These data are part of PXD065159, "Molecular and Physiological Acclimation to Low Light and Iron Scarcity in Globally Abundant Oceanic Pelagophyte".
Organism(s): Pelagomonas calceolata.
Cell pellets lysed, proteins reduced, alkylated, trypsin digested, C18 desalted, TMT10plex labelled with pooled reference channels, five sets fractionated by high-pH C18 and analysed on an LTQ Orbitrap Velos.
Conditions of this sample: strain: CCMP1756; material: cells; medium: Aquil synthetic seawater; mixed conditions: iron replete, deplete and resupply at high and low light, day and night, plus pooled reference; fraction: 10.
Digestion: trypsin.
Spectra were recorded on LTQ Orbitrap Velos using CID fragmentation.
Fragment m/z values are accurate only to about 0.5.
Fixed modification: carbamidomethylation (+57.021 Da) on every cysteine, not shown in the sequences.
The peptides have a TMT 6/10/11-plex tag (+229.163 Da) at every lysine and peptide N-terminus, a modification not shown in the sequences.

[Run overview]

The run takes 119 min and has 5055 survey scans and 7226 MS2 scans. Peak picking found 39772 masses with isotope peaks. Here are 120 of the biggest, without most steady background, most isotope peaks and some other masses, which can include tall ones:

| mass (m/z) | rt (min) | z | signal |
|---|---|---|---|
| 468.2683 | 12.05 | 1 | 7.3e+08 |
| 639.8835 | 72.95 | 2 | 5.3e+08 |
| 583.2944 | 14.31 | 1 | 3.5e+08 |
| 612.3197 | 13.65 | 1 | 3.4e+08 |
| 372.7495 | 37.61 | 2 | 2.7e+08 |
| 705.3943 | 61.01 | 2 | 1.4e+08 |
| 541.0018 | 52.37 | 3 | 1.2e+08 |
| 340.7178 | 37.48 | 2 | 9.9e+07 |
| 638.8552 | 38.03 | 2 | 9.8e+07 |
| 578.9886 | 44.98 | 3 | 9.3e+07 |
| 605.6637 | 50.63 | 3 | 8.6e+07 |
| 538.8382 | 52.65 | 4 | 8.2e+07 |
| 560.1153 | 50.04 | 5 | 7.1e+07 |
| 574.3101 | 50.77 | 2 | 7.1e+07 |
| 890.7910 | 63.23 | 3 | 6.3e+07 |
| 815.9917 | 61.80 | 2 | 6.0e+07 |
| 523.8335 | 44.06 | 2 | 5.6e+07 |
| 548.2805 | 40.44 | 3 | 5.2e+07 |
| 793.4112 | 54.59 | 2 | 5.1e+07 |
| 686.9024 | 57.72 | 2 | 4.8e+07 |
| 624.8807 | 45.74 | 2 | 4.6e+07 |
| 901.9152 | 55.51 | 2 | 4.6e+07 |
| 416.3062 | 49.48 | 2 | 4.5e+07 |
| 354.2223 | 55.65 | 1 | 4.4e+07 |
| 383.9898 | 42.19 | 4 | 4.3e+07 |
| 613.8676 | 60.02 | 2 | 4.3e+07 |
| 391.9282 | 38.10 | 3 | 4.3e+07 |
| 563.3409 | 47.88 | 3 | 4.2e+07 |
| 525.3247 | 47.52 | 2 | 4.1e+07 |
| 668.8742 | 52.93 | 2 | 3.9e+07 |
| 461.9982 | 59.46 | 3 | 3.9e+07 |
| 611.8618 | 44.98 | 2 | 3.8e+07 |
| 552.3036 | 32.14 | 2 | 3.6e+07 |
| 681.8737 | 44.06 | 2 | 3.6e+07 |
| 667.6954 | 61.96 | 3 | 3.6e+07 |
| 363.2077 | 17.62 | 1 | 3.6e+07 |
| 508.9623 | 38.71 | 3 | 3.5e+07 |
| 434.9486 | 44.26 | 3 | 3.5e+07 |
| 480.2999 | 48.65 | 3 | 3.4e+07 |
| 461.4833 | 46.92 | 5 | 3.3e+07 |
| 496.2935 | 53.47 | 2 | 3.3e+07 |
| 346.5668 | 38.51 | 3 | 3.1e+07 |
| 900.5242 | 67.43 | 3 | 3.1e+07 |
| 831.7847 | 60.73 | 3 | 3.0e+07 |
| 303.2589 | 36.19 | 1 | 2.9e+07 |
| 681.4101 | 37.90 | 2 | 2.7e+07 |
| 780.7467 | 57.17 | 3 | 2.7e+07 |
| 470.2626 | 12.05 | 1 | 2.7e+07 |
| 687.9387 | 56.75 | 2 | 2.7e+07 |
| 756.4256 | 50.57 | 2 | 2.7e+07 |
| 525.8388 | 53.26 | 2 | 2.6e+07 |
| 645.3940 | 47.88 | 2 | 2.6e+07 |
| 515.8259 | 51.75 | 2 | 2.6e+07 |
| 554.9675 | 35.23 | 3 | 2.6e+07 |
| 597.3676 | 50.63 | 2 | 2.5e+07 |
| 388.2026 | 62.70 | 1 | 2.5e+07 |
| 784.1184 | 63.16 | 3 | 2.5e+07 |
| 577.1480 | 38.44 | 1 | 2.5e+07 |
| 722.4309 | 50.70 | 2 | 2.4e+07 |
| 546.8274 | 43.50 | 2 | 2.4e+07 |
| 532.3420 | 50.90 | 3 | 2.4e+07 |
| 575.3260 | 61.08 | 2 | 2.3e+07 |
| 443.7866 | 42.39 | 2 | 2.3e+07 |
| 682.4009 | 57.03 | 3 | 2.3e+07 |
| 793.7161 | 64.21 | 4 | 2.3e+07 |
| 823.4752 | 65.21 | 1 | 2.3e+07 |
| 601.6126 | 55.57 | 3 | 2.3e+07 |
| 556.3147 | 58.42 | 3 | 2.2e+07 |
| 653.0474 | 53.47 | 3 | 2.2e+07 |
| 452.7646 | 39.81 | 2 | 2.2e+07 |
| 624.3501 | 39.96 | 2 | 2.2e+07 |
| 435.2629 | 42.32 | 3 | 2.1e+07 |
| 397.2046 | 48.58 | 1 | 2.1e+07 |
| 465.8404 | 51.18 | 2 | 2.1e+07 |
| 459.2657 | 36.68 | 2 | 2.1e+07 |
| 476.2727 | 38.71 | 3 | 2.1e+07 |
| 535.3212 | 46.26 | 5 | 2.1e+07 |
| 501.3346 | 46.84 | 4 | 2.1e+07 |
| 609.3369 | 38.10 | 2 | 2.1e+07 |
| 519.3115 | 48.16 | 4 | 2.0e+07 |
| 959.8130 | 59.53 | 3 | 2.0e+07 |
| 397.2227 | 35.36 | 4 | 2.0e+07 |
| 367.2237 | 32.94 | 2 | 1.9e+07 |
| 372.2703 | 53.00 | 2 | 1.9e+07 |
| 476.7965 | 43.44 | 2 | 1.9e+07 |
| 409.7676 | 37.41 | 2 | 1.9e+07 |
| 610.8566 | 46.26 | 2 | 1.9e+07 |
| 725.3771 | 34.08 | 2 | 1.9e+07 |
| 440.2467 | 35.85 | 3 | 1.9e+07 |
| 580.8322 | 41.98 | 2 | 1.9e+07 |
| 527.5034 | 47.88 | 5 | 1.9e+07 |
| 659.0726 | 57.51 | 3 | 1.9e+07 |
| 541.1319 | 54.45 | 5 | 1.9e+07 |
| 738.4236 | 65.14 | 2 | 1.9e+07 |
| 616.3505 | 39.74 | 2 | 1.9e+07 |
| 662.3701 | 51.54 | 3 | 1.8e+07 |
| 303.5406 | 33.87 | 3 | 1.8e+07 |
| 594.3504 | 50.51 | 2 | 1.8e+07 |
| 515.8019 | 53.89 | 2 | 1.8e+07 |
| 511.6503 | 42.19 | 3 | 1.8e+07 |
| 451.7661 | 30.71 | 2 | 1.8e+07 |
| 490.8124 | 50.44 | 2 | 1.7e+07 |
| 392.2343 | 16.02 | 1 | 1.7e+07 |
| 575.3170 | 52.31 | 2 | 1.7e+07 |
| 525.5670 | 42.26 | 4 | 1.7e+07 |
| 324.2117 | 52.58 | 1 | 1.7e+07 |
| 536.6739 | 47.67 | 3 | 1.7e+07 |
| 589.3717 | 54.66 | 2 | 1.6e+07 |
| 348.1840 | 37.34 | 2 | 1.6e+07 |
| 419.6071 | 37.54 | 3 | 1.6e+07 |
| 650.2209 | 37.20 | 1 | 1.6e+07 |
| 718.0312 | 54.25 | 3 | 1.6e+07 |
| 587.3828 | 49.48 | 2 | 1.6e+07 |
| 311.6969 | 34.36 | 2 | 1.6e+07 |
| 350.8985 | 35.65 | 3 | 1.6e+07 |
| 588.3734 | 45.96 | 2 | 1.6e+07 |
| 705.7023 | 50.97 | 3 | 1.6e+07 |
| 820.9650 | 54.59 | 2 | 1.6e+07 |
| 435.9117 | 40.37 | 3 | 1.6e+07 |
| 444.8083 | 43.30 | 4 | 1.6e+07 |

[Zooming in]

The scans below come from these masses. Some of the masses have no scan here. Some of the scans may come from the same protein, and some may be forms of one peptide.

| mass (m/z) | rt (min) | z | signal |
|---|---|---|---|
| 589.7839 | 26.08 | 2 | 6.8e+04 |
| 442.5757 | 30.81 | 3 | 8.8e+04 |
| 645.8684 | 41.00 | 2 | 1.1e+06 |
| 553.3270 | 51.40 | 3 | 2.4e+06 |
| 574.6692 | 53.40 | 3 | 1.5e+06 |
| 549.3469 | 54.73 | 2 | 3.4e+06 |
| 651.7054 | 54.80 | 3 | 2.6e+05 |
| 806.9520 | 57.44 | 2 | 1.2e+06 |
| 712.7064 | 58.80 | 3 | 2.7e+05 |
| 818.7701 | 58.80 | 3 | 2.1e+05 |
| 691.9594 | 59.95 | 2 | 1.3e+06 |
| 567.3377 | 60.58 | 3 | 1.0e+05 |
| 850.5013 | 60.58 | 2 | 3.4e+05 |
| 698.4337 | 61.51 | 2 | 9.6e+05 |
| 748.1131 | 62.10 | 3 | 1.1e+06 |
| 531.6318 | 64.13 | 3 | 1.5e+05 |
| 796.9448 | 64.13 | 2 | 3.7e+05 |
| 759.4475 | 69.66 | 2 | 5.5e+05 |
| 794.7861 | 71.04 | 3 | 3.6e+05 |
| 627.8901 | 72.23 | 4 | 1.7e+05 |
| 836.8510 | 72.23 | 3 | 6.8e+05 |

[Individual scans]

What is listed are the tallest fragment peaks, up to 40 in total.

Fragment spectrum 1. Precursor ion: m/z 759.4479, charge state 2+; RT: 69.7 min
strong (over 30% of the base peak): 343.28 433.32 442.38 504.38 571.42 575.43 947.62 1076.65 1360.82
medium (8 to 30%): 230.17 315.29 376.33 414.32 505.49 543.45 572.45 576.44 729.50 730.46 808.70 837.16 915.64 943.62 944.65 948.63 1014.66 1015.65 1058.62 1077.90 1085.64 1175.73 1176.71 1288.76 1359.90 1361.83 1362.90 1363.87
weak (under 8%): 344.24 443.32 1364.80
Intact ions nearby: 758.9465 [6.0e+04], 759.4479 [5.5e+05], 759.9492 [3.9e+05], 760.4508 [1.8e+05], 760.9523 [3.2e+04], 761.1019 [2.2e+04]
Interpreted peaks: 376.33 -> y1 +K, 433.32 -> y2 +G, 504.38 -> y3 +A, 575.43 -> y4 +A, 947.62 -> y6 +WW, 1076.65 -> y7 +E, 1175.73 -> y8 +V, 343.28 -> b1 +L, 442.38 -> b2 +V, 571.42 -> b3 +E, 943.62 -> b5 +WW, 1014.66 -> b6 +A, 1085.64 -> b7 +A, 1058.62 -> y7-H2O, 315.29 -> a1, 414.32 -> a2, 543.45 -> a3, 729.50 -> a4, 443.32 -> b2+i, 505.49 -> y3+i, 572.45 -> b3+i, 576.44 -> y4+i, 944.65 -> b5+i, 948.63 -> y6+i, 1015.65 -> b6+i, 1176.71 -> y8+i
Sequences that fit:
1. LVEWWAAGK [0.99]
Source protein: Aminotransferase class I/classII large domain-containing protein (PECAL_3P05340, A0A8J2SHS3)

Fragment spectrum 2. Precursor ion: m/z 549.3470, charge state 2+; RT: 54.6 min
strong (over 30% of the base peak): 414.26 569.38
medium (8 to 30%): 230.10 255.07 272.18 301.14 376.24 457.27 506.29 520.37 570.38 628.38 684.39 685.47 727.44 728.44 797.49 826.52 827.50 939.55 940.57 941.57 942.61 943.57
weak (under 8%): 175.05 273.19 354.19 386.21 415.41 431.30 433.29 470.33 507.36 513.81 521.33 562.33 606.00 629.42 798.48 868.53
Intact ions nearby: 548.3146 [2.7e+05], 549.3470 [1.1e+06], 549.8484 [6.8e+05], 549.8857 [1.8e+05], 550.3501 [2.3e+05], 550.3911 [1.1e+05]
Interpreted peaks: 175.05 -> y1 +R, 272.18 -> y2 +P, 470.33 -> y4 +VV, 569.38 -> y5 +V, 684.39 -> y6 +D, 797.49 -> y7 +L, 301.14 -> b1 +A, 414.26 -> b2 +L, 628.38 -> b4 +DV, 727.44 -> b5 +V, 826.52 -> b6 +V, 255.07 -> y2-NH3, 354.19 -> y3-NH3, 386.21 -> a2, 415.41 -> b2+i, 570.38 -> y5+i, 629.42 -> b4+i, 728.44 -> b5+i, 827.50 -> b6+i
Sequences that fit:
1. ALDVVVPR [0.99]
Source protein: Glycosyltransferase 2-like domain-containing protein (PCAL00307_LOCUS9876, A0A7S3ZUS0)

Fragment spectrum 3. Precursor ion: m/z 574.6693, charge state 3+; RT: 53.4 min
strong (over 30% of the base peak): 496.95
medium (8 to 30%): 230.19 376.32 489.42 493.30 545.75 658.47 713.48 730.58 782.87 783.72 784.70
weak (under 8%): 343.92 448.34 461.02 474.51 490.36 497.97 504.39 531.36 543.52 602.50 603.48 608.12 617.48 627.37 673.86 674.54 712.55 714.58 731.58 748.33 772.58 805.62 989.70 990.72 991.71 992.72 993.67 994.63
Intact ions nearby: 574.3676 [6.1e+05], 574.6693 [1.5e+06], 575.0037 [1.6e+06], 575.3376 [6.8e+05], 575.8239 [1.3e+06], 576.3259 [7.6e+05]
Interpreted peaks: 376.32 -> y1 +K, 489.42 -> y2 +L, 602.50 -> y3 +I, 730.58 -> y4 +Q, 992.72 -> y6 +FD, 617.48 -> b9²⁺, 673.86 -> b10²⁺ +L, 496.95 -> b7²⁺ or y6²⁺, 713.48 -> b5-NH3 or y4-NH3, 490.36 -> y2+i, 731.58 -> y4+i
Sequences that fit:
1. GGRETFDQILK [0.99]
Source protein: Aminopeptidase (PCAL00307_LOCUS4030, A0A7S3ZN56)

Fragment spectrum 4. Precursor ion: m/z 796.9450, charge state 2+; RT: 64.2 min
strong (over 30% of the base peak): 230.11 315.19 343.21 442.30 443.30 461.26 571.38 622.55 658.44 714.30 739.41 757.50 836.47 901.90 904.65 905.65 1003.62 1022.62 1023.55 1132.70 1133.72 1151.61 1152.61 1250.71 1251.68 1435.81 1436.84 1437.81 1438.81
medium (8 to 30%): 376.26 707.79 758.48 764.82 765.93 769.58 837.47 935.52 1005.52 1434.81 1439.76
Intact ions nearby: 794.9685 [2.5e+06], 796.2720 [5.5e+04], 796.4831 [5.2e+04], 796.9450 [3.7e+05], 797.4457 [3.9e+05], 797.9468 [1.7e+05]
Interpreted peaks: 461.26 -> y4, 836.47 -> y7 +FVE, 935.52 -> y8 +V, 1022.62 -> y9 +S, 1151.61 -> y10 +E, 1250.71 -> y11 +V, 343.21 -> b1 +L, 442.30 -> b2 +V, 571.38 -> b3 +E, 658.44 -> b4 +S, 757.50 -> b5 +V, 904.65 -> b6 +F, 1003.62 -> b7 +V, 1132.70 -> b8 +E, 1005.52 -> y9-NH3, 739.41 -> b5-H2O, 315.19 -> a1, 758.48 -> b5+i, 837.47 -> y7+i, 905.65 -> b6+i, 1023.55 -> y9+i, 1152.61 -> y10+i, 1251.68 -> y11+i
Sequences that fit:
1. LVESVFVESAQR [0.99]
Source protein: Ras-related protein Rab-18 (PECAL_1P08520, A0A8J2S4D0)

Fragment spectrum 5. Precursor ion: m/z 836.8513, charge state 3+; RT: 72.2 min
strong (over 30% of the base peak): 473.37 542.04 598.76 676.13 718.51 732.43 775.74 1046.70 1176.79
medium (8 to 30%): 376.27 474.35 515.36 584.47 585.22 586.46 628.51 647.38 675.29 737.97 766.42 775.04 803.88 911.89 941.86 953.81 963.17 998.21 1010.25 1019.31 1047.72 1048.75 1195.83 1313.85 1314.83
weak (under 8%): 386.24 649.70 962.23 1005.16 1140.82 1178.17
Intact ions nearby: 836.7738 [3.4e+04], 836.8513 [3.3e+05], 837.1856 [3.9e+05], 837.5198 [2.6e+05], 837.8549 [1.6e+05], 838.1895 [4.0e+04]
Interpreted peaks: 376.27 -> y1 +K, 473.37 -> y2 +P, 586.46 -> y3 +L, 1046.70 -> y7, 1313.85 -> y10 +PGL, 386.24 -> b2 +GV, 515.36 -> b3 +E, 628.51 -> b4 +L, 542.04 -> b6²⁺ +PK, 1195.83 -> b7 +L, 598.76 -> b7²⁺, 647.38 -> b8²⁺ +P, 732.43 -> b10²⁺ +GL, 911.89 -> b13²⁺ +PDF, 962.23 -> b14²⁺ +T, 474.35 -> y2+i, 1047.72 -> y7+i, 1314.83 -> y10+i
Sequences that fit:
1. GVELPKLPGLPDFTLPK [0.99]
Source protein: Uncharacterized protein (PECAL_3P09560, A0A8J2SPK3)

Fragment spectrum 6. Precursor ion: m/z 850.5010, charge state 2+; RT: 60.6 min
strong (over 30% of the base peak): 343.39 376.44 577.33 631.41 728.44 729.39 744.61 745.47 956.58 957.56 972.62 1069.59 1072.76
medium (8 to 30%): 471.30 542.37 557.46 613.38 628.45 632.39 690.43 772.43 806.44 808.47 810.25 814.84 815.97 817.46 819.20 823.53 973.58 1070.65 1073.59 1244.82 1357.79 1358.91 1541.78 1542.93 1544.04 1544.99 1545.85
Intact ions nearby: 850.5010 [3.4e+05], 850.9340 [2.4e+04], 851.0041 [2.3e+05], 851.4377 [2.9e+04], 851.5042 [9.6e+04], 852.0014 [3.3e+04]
Interpreted peaks: 376.44 -> y1 +K, 631.41 -> y4 +PSA, 744.61 -> y5 +L, 972.62 -> y7 +LD, 1357.79 -> y11, 343.39 -> b1 +L, 471.30 -> b2 +Q, 542.37 -> b3 +A, 613.38 -> b4 +A, 728.44 -> b5 +D, 956.58 -> b7 +LD, 1069.59 -> b8 +L, 823.53 -> b6-H2O, 632.39 -> y4+i, 729.39 -> b5+i, 745.47 -> y5+i, 957.56 -> b7+i, 973.58 -> y7+i, 1358.91 -> y11+i
Sequences that fit:
1. LQAADLDLPSAK [0.99]
Source protein: RRM domain-containing protein (PECAL_1P33340, A0A8J2SFW9)

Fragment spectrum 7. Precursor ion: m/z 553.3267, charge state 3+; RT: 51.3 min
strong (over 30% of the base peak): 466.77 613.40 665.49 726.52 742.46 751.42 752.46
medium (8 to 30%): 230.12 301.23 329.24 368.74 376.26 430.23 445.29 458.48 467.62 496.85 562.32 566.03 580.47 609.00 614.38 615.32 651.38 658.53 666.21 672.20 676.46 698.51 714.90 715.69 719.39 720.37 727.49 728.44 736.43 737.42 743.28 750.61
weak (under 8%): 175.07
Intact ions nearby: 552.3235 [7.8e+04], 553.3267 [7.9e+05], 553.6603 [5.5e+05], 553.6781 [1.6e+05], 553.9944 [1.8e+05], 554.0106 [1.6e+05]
Interpreted peaks: 175.07 -> y1 +R, 445.29 -> y4 +GGR, 736.43 -> y7 +GAY, 368.74 -> y7²⁺, 466.77 -> y9²⁺ +PV, 580.47 -> y12²⁺ +GGL, 609.00 -> y13²⁺ +G, 665.49 -> y14²⁺ +I, 329.24 -> b1 +V, 613.40 -> b5, 726.52 -> b6 +L, 742.46 -> b14²⁺, 301.23 -> a1, 614.38 -> b5+i, 727.49 -> b6+i, 737.42 -> y7+i
Sequences that fit:
1. VIGGGLPVGAYGGRR [0.99]
Source protein: glutamate-1-semialdehyde 2,1-aminomutase (PECAL_2P07210, A0A8J2WTI9)

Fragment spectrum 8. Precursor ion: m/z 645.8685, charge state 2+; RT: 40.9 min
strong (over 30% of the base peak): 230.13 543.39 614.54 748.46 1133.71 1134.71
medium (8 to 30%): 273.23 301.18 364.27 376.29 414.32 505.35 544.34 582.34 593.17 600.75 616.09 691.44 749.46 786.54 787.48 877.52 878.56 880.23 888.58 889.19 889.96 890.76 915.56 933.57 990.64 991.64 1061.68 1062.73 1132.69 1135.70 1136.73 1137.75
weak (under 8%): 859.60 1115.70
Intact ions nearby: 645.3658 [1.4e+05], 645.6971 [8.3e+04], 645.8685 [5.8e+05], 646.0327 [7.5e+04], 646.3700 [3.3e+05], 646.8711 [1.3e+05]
Interpreted peaks: 376.29 -> y1 +K, 505.35 -> y2 +E, 691.44 -> y4 +GE, 748.46 -> y5 +G, 877.52 -> y6 +E, 990.64 -> y7 +L, 301.18 -> b1 +A, 414.32 -> b2 +L, 543.39 -> b3 +E, 786.54 -> b6 +GGE, 915.56 -> b7 +E, 859.60 -> y6-H2O, 582.34 -> b4-H2O, 273.23 -> a1, 544.34 -> b3+i, 749.46 -> y5+i, 787.48 -> b6+i, 878.56 -> y6+i, 991.64 -> y7+i
Sequences that fit:
1. ALEGGEEK [0.99]
Source protein: Uncharacterized protein (PECAL_4P19710, A0A8J2SQ81)

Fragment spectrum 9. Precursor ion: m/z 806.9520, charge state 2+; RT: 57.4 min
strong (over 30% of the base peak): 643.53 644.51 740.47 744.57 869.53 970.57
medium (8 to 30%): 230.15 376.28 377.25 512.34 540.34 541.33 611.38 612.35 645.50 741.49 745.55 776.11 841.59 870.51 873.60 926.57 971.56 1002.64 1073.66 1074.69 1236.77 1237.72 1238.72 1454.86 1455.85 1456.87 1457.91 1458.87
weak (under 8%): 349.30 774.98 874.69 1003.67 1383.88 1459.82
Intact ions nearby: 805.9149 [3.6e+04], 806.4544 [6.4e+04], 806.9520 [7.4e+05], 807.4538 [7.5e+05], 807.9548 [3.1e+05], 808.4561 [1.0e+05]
Interpreted peaks: 376.28 -> y1 +K, 643.53 -> y4 +PGL, 744.57 -> y5 +T, 873.60 -> y6 +E, 1002.64 -> y7 +E, 1073.66 -> y8 +A, 1236.77 -> y9 +Y, 377.25 -> b1 +F, 540.34 -> b2 +Y, 611.38 -> b3 +A, 740.47 -> b4 +E, 869.53 -> b5 +E, 970.57 -> b6 +T, 1237.72 -> b9 +PGL, 349.30 -> a1, 512.34 -> a2, 541.33 -> b2+i, 612.35 -> b3+i, 644.51 -> y4+i, 741.49 -> b4+i, 745.55 -> y5+i, 870.51 -> b5+i, 874.69 -> y6+i, 971.56 -> b6+i, 1003.67 -> y7+i, 1074.69 -> y8+i, 1238.72 -> b9+i
Sequences that fit:
1. FYAEETPGLK [0.99]
Source protein: Protein transport protein Sec61 subunit beta (PECAL_1P10800, A0A8J2WQC4)

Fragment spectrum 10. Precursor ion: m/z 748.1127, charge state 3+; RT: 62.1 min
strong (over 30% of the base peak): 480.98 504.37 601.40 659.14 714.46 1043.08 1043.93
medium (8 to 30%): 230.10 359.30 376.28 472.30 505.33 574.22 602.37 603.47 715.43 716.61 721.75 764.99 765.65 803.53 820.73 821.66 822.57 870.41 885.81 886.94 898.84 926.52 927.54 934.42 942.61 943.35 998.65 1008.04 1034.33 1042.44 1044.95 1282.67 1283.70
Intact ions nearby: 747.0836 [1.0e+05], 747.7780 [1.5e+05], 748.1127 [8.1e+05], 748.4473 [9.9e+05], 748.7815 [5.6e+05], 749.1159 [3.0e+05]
Interpreted peaks: 376.28 -> y1 +K, 504.37 -> y3 +GA, 603.47 -> y4 +V, 480.98 -> y5²⁺ +K, 574.22 -> y7²⁺ +AD, 659.14 -> y9²⁺ +AV, 716.61 -> y10²⁺ +D, 764.99 -> y11²⁺ +P, 821.66 -> y12²⁺ +L, 942.61 -> y14²⁺ +IE, 472.30 -> b2 +EI, 601.40 -> b3 +E, 714.46 -> b4 +L, 926.52 -> b6 +PD, 1282.67 -> b10, 820.73 -> b11²⁺ +K, 870.41 -> b12²⁺ +V, 898.84 -> b13²⁺ +G, 359.30 -> b1 or y1-NH3, 934.42 -> b14²⁺ or y14-NH3²⁺, 505.33 -> y3+i, 602.37 -> b3+i, 715.43 -> b4+i, 927.54 -> b6+i, 1283.70 -> b10+i
Sequences that fit:
1. EIELPDAVADKVGAK [0.99]
Source protein: Uncharacterized protein (PECAL_3P09560, A0A8J2SPK3)

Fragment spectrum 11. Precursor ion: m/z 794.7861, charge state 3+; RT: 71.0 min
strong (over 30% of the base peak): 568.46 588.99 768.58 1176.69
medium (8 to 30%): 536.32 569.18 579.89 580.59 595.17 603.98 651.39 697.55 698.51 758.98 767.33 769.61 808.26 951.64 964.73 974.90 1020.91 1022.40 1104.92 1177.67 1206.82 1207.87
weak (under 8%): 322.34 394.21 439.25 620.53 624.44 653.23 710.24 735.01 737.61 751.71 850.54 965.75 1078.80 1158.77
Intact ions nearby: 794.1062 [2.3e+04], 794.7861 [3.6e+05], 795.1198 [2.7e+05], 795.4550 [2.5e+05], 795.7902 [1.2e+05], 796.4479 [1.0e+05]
Interpreted peaks: 322.34 -> y2 +FR, 536.32 -> y4 +TI, 651.39 -> y5 +D, 850.54 -> y7 +AQ, 951.64 -> y8 +T, 1176.69 -> y10 +PQ, 588.99 -> y10²⁺, 624.44 -> y11²⁺ +A, 653.23 -> y12²⁺ +G, 710.24 -> y13²⁺ +N, 808.26 -> y15²⁺ +PV, 1020.91 -> y20²⁺, 697.55 -> b5, 768.58 -> b6 +A, 964.73 -> b8 +PV, 1078.80 -> b9 +N, 568.46 -> b10²⁺ +G, 1206.82 -> b11 +A, 603.98 -> b11²⁺, 767.33 -> b14²⁺ +PQT, 974.90 -> b18²⁺, 1104.92 -> b20²⁺ +IF, 579.89 -> y10-H2O²⁺, 595.17 -> b11-H2O²⁺, 1022.40 -> b19-H2O²⁺, 698.51 -> b5+i, 769.61 -> b6+i, 1177.67 -> y10+i, 1207.87 -> b11+i
Sequences that fit:
1. LLGALAPVNGAPQTAQDTIFR [0.99]
Source protein: TOG domain-containing protein (PECAL_6P17710, A0A8J2X566)

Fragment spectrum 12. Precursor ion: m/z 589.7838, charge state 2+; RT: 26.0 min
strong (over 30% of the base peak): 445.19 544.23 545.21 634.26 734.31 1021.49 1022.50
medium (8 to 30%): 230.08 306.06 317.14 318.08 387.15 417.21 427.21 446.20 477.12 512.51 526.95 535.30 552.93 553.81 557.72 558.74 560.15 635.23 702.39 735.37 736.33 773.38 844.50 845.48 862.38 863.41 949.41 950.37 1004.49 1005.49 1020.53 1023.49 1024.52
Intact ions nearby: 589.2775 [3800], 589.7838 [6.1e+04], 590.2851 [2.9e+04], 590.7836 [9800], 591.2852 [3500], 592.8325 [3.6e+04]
Interpreted peaks: 477.12 -> y4, 734.31 -> y6 +PC, 862.38 -> y7 +Q, 445.19 -> b2 +SQ, 702.39 -> b4 +PC, 773.38 -> b5 +A, 844.50 -> b6 +A, 1004.49 -> b7 +C, 427.21 -> b2-H2O, 417.21 -> a2, 317.14 -> b1 or y2-H2O, 446.20 -> b2+i, 735.37 -> y6+i, 845.48 -> b6+i, 1005.49 -> b7+i
Sequences that fit:
1. SQPCAACR [0.95]
Source protein: Enhancer of polycomb-like protein (PECAL_3P14540, A0A8J2SPQ6)

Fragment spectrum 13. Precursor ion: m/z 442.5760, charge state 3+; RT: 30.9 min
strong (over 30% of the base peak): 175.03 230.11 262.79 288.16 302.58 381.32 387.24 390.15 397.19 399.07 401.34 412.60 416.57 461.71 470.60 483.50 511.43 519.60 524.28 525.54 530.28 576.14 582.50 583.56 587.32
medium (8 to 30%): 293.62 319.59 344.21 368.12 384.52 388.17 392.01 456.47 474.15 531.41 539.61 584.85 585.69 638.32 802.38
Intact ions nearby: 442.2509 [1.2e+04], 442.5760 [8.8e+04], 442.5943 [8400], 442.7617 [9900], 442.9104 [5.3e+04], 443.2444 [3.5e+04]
Interpreted peaks: 175.03 -> y1 +R, 288.16 -> y2 +L, 387.24 -> y3 +V, 524.28 -> y4 +H, 262.79 -> y4²⁺, 638.32 -> y5 +N, 319.59 -> y5²⁺, 399.07 -> y7²⁺ +GT, 344.21 -> b1 +N, 530.28 -> b3 +GE, 587.32 -> b4 +G, 802.38 -> b6 +TN, 470.60 -> b7²⁺ +H, 519.60 -> b8²⁺ +V, 576.14 -> b9²⁺ +L, 388.17 -> y3+i, 531.41 -> b3+i
Sequences that fit:
1. NGEGTNHVLR [0.99]
Source protein: Arginine biosynthesis bifunctional protein ArgJ, mitochondrial (PECAL_2P18060, A0A8J2SIR1)

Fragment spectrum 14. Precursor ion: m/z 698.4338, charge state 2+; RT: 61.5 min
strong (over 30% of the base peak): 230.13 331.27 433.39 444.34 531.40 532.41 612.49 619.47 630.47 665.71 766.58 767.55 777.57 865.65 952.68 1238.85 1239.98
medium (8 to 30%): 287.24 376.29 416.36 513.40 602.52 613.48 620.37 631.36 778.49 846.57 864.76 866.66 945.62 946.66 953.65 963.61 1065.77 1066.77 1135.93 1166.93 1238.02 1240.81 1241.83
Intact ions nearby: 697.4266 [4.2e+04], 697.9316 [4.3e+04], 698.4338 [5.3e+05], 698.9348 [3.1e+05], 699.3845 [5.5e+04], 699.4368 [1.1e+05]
Interpreted peaks: 376.29 -> y1 +K, 433.39 -> y2 +G, 619.47 -> y4 +SV, 766.58 -> y5 +F, 865.65 -> y6 +V, 952.68 -> y7 +S, 1065.77 -> y8 +I, 331.27 -> b1 +T, 444.34 -> b2 +I, 531.40 -> b3 +S, 630.47 -> b4 +V, 777.57 -> b5 +F, 963.61 -> b7 +SV, 513.40 -> b3-H2O, 612.49 -> b4-H2O, 846.57 -> b6-H2O, 945.62 -> b7-H2O, 416.36 -> a2 or y2-NH3, 602.52 -> a4 or y4-NH3, 613.48 -> b4-H2O+i, 620.37 -> y4+i, 631.36 -> b4+i, 767.55 -> y5+i, 778.49 -> b5+i, 866.66 -> y6+i, 946.66 -> b7-H2O+i, 953.65 -> y7+i, 1066.77 -> y8+i
Sequences that fit:
1. TISVFSVGK [0.99]
Source protein: Aminotransferase class I/classII large domain-containing protein (PECAL_2P01930, A0A8J2SDP4)

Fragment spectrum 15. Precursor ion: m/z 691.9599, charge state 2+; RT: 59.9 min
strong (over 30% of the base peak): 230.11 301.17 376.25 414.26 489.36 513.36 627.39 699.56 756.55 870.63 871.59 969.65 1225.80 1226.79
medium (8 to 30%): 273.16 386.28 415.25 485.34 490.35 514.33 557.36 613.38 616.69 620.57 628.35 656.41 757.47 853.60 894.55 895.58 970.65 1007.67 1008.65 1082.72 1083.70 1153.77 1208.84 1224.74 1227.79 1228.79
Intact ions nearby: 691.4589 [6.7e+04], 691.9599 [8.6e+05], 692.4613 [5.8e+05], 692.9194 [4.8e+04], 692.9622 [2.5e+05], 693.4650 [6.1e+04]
Interpreted peaks: 376.25 -> y1 +K, 489.36 -> y2 +L, 699.56 -> y4 +PL, 756.55 -> y5 +G, 870.63 -> y6 +N, 969.65 -> y7 +V, 1082.72 -> y8 +L, 301.17 -> b1 +A, 414.26 -> b2 +L, 513.36 -> b3 +V, 627.39 -> b4 +N, 894.55 -> b7 +GPL, 1007.67 -> b8 +L, 853.60 -> y6-NH3, 273.16 -> a1, 386.28 -> a2, 485.34 -> a3, 656.41 -> a5, 415.25 -> b2+i, 490.35 -> y2+i, 514.33 -> b3+i, 628.35 -> b4+i, 757.47 -> y5+i, 871.59 -> y6+i, 895.58 -> b7+i, 970.65 -> y7+i, 1008.65 -> b8+i, 1083.70 -> y8+i
Sequences that fit:
1. ALVNGPLLK [0.99]
Source protein: Arginine biosynthesis bifunctional protein ArgJ, mitochondrial (PECAL_2P18060, A0A8J2SIR1)

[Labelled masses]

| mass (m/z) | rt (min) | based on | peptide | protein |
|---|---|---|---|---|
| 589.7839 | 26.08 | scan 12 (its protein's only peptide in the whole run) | SQPCAACR | Enhancer of polycomb-like protein (A0A8J2SPQ6) (rests on one peptide) |
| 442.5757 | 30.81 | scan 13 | NGEGTNHVLR | Arginine biosynthesis bifunctional protein ArgJ, mitochondrial (A0A8J2SIR1) |
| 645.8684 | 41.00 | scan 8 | ALEGGEEK | Uncharacterized protein (A0A8J2SQ81) |
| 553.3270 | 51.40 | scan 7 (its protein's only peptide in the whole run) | VIGGGLPVGAYGGRR | glutamate-1-semialdehyde 2,1-aminomutase (A0A8J2WTI9) (rests on one peptide) |
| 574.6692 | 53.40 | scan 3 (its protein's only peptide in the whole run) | GGRETFDQILK | Aminopeptidase (A0A7S3ZN56) (rests on one peptide) |
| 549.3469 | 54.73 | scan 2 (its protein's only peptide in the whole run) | ALDVVVPR | Glycosyltransferase 2-like domain-containing protein (A0A7S3ZUS0) (rests on one peptide) |
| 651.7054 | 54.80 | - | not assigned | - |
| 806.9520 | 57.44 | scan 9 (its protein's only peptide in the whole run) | FYAEETPGLK | Protein transport protein Sec61 subunit beta (A0A8J2WQC4) (rests on one peptide) |
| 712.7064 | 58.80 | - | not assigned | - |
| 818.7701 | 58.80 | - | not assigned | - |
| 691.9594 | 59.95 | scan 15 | ALVNGPLLK | Arginine biosynthesis bifunctional protein ArgJ, mitochondrial (A0A8J2SIR1) |
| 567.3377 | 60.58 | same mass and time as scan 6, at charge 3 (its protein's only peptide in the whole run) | LQAADLDLPSAK | RRM domain-containing protein (A0A8J2SFW9) (rests on one peptide) |
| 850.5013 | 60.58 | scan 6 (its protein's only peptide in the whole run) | LQAADLDLPSAK | RRM domain-containing protein (A0A8J2SFW9) (rests on one peptide) |
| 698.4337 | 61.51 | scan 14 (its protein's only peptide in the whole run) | TISVFSVGK | Aminotransferase class I/classII large domain-containing protein (A0A8J2SDP4) (rests on one peptide) |
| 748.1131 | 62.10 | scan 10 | EIELPDAVADKVGAK | Uncharacterized protein (A0A8J2SPK3) |
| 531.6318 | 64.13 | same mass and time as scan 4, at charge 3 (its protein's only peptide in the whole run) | LVESVFVESAQR | Ras-related protein Rab-18 (A0A8J2S4D0) (rests on one peptide) |
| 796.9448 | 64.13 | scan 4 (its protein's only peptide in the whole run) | LVESVFVESAQR | Ras-related protein Rab-18 (A0A8J2S4D0) (rests on one peptide) |
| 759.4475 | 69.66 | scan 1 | LVEWWAAGK | Aminotransferase class I/classII large domain-containing protein (A0A8J2SHS3) |
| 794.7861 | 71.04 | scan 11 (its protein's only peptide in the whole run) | LLGALAPVNGAPQTAQDTIFR | TOG domain-containing protein (A0A8J2X566) (rests on one peptide) |
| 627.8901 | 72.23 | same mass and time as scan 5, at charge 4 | GVELPKLPGLPDFTLPK | Uncharacterized protein (A0A8J2SPK3) |
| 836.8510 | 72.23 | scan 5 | GVELPKLPGLPDFTLPK | Uncharacterized protein (A0A8J2SPK3) |

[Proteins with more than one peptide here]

- Scans 5 and 10: 2 peptides of Uncharacterized protein (PECAL_3P09560, A0A8J2SPK3). These scans cover residues 82-98 and 105-119 of its 145 residues.
- Scans 13 and 15: 2 peptides of Arginine biosynthesis bifunctional protein ArgJ, mitochondrial (PECAL_2P18060, A0A8J2SIR1). These scans cover residues 305-314 and 332-340 of its 461 residues.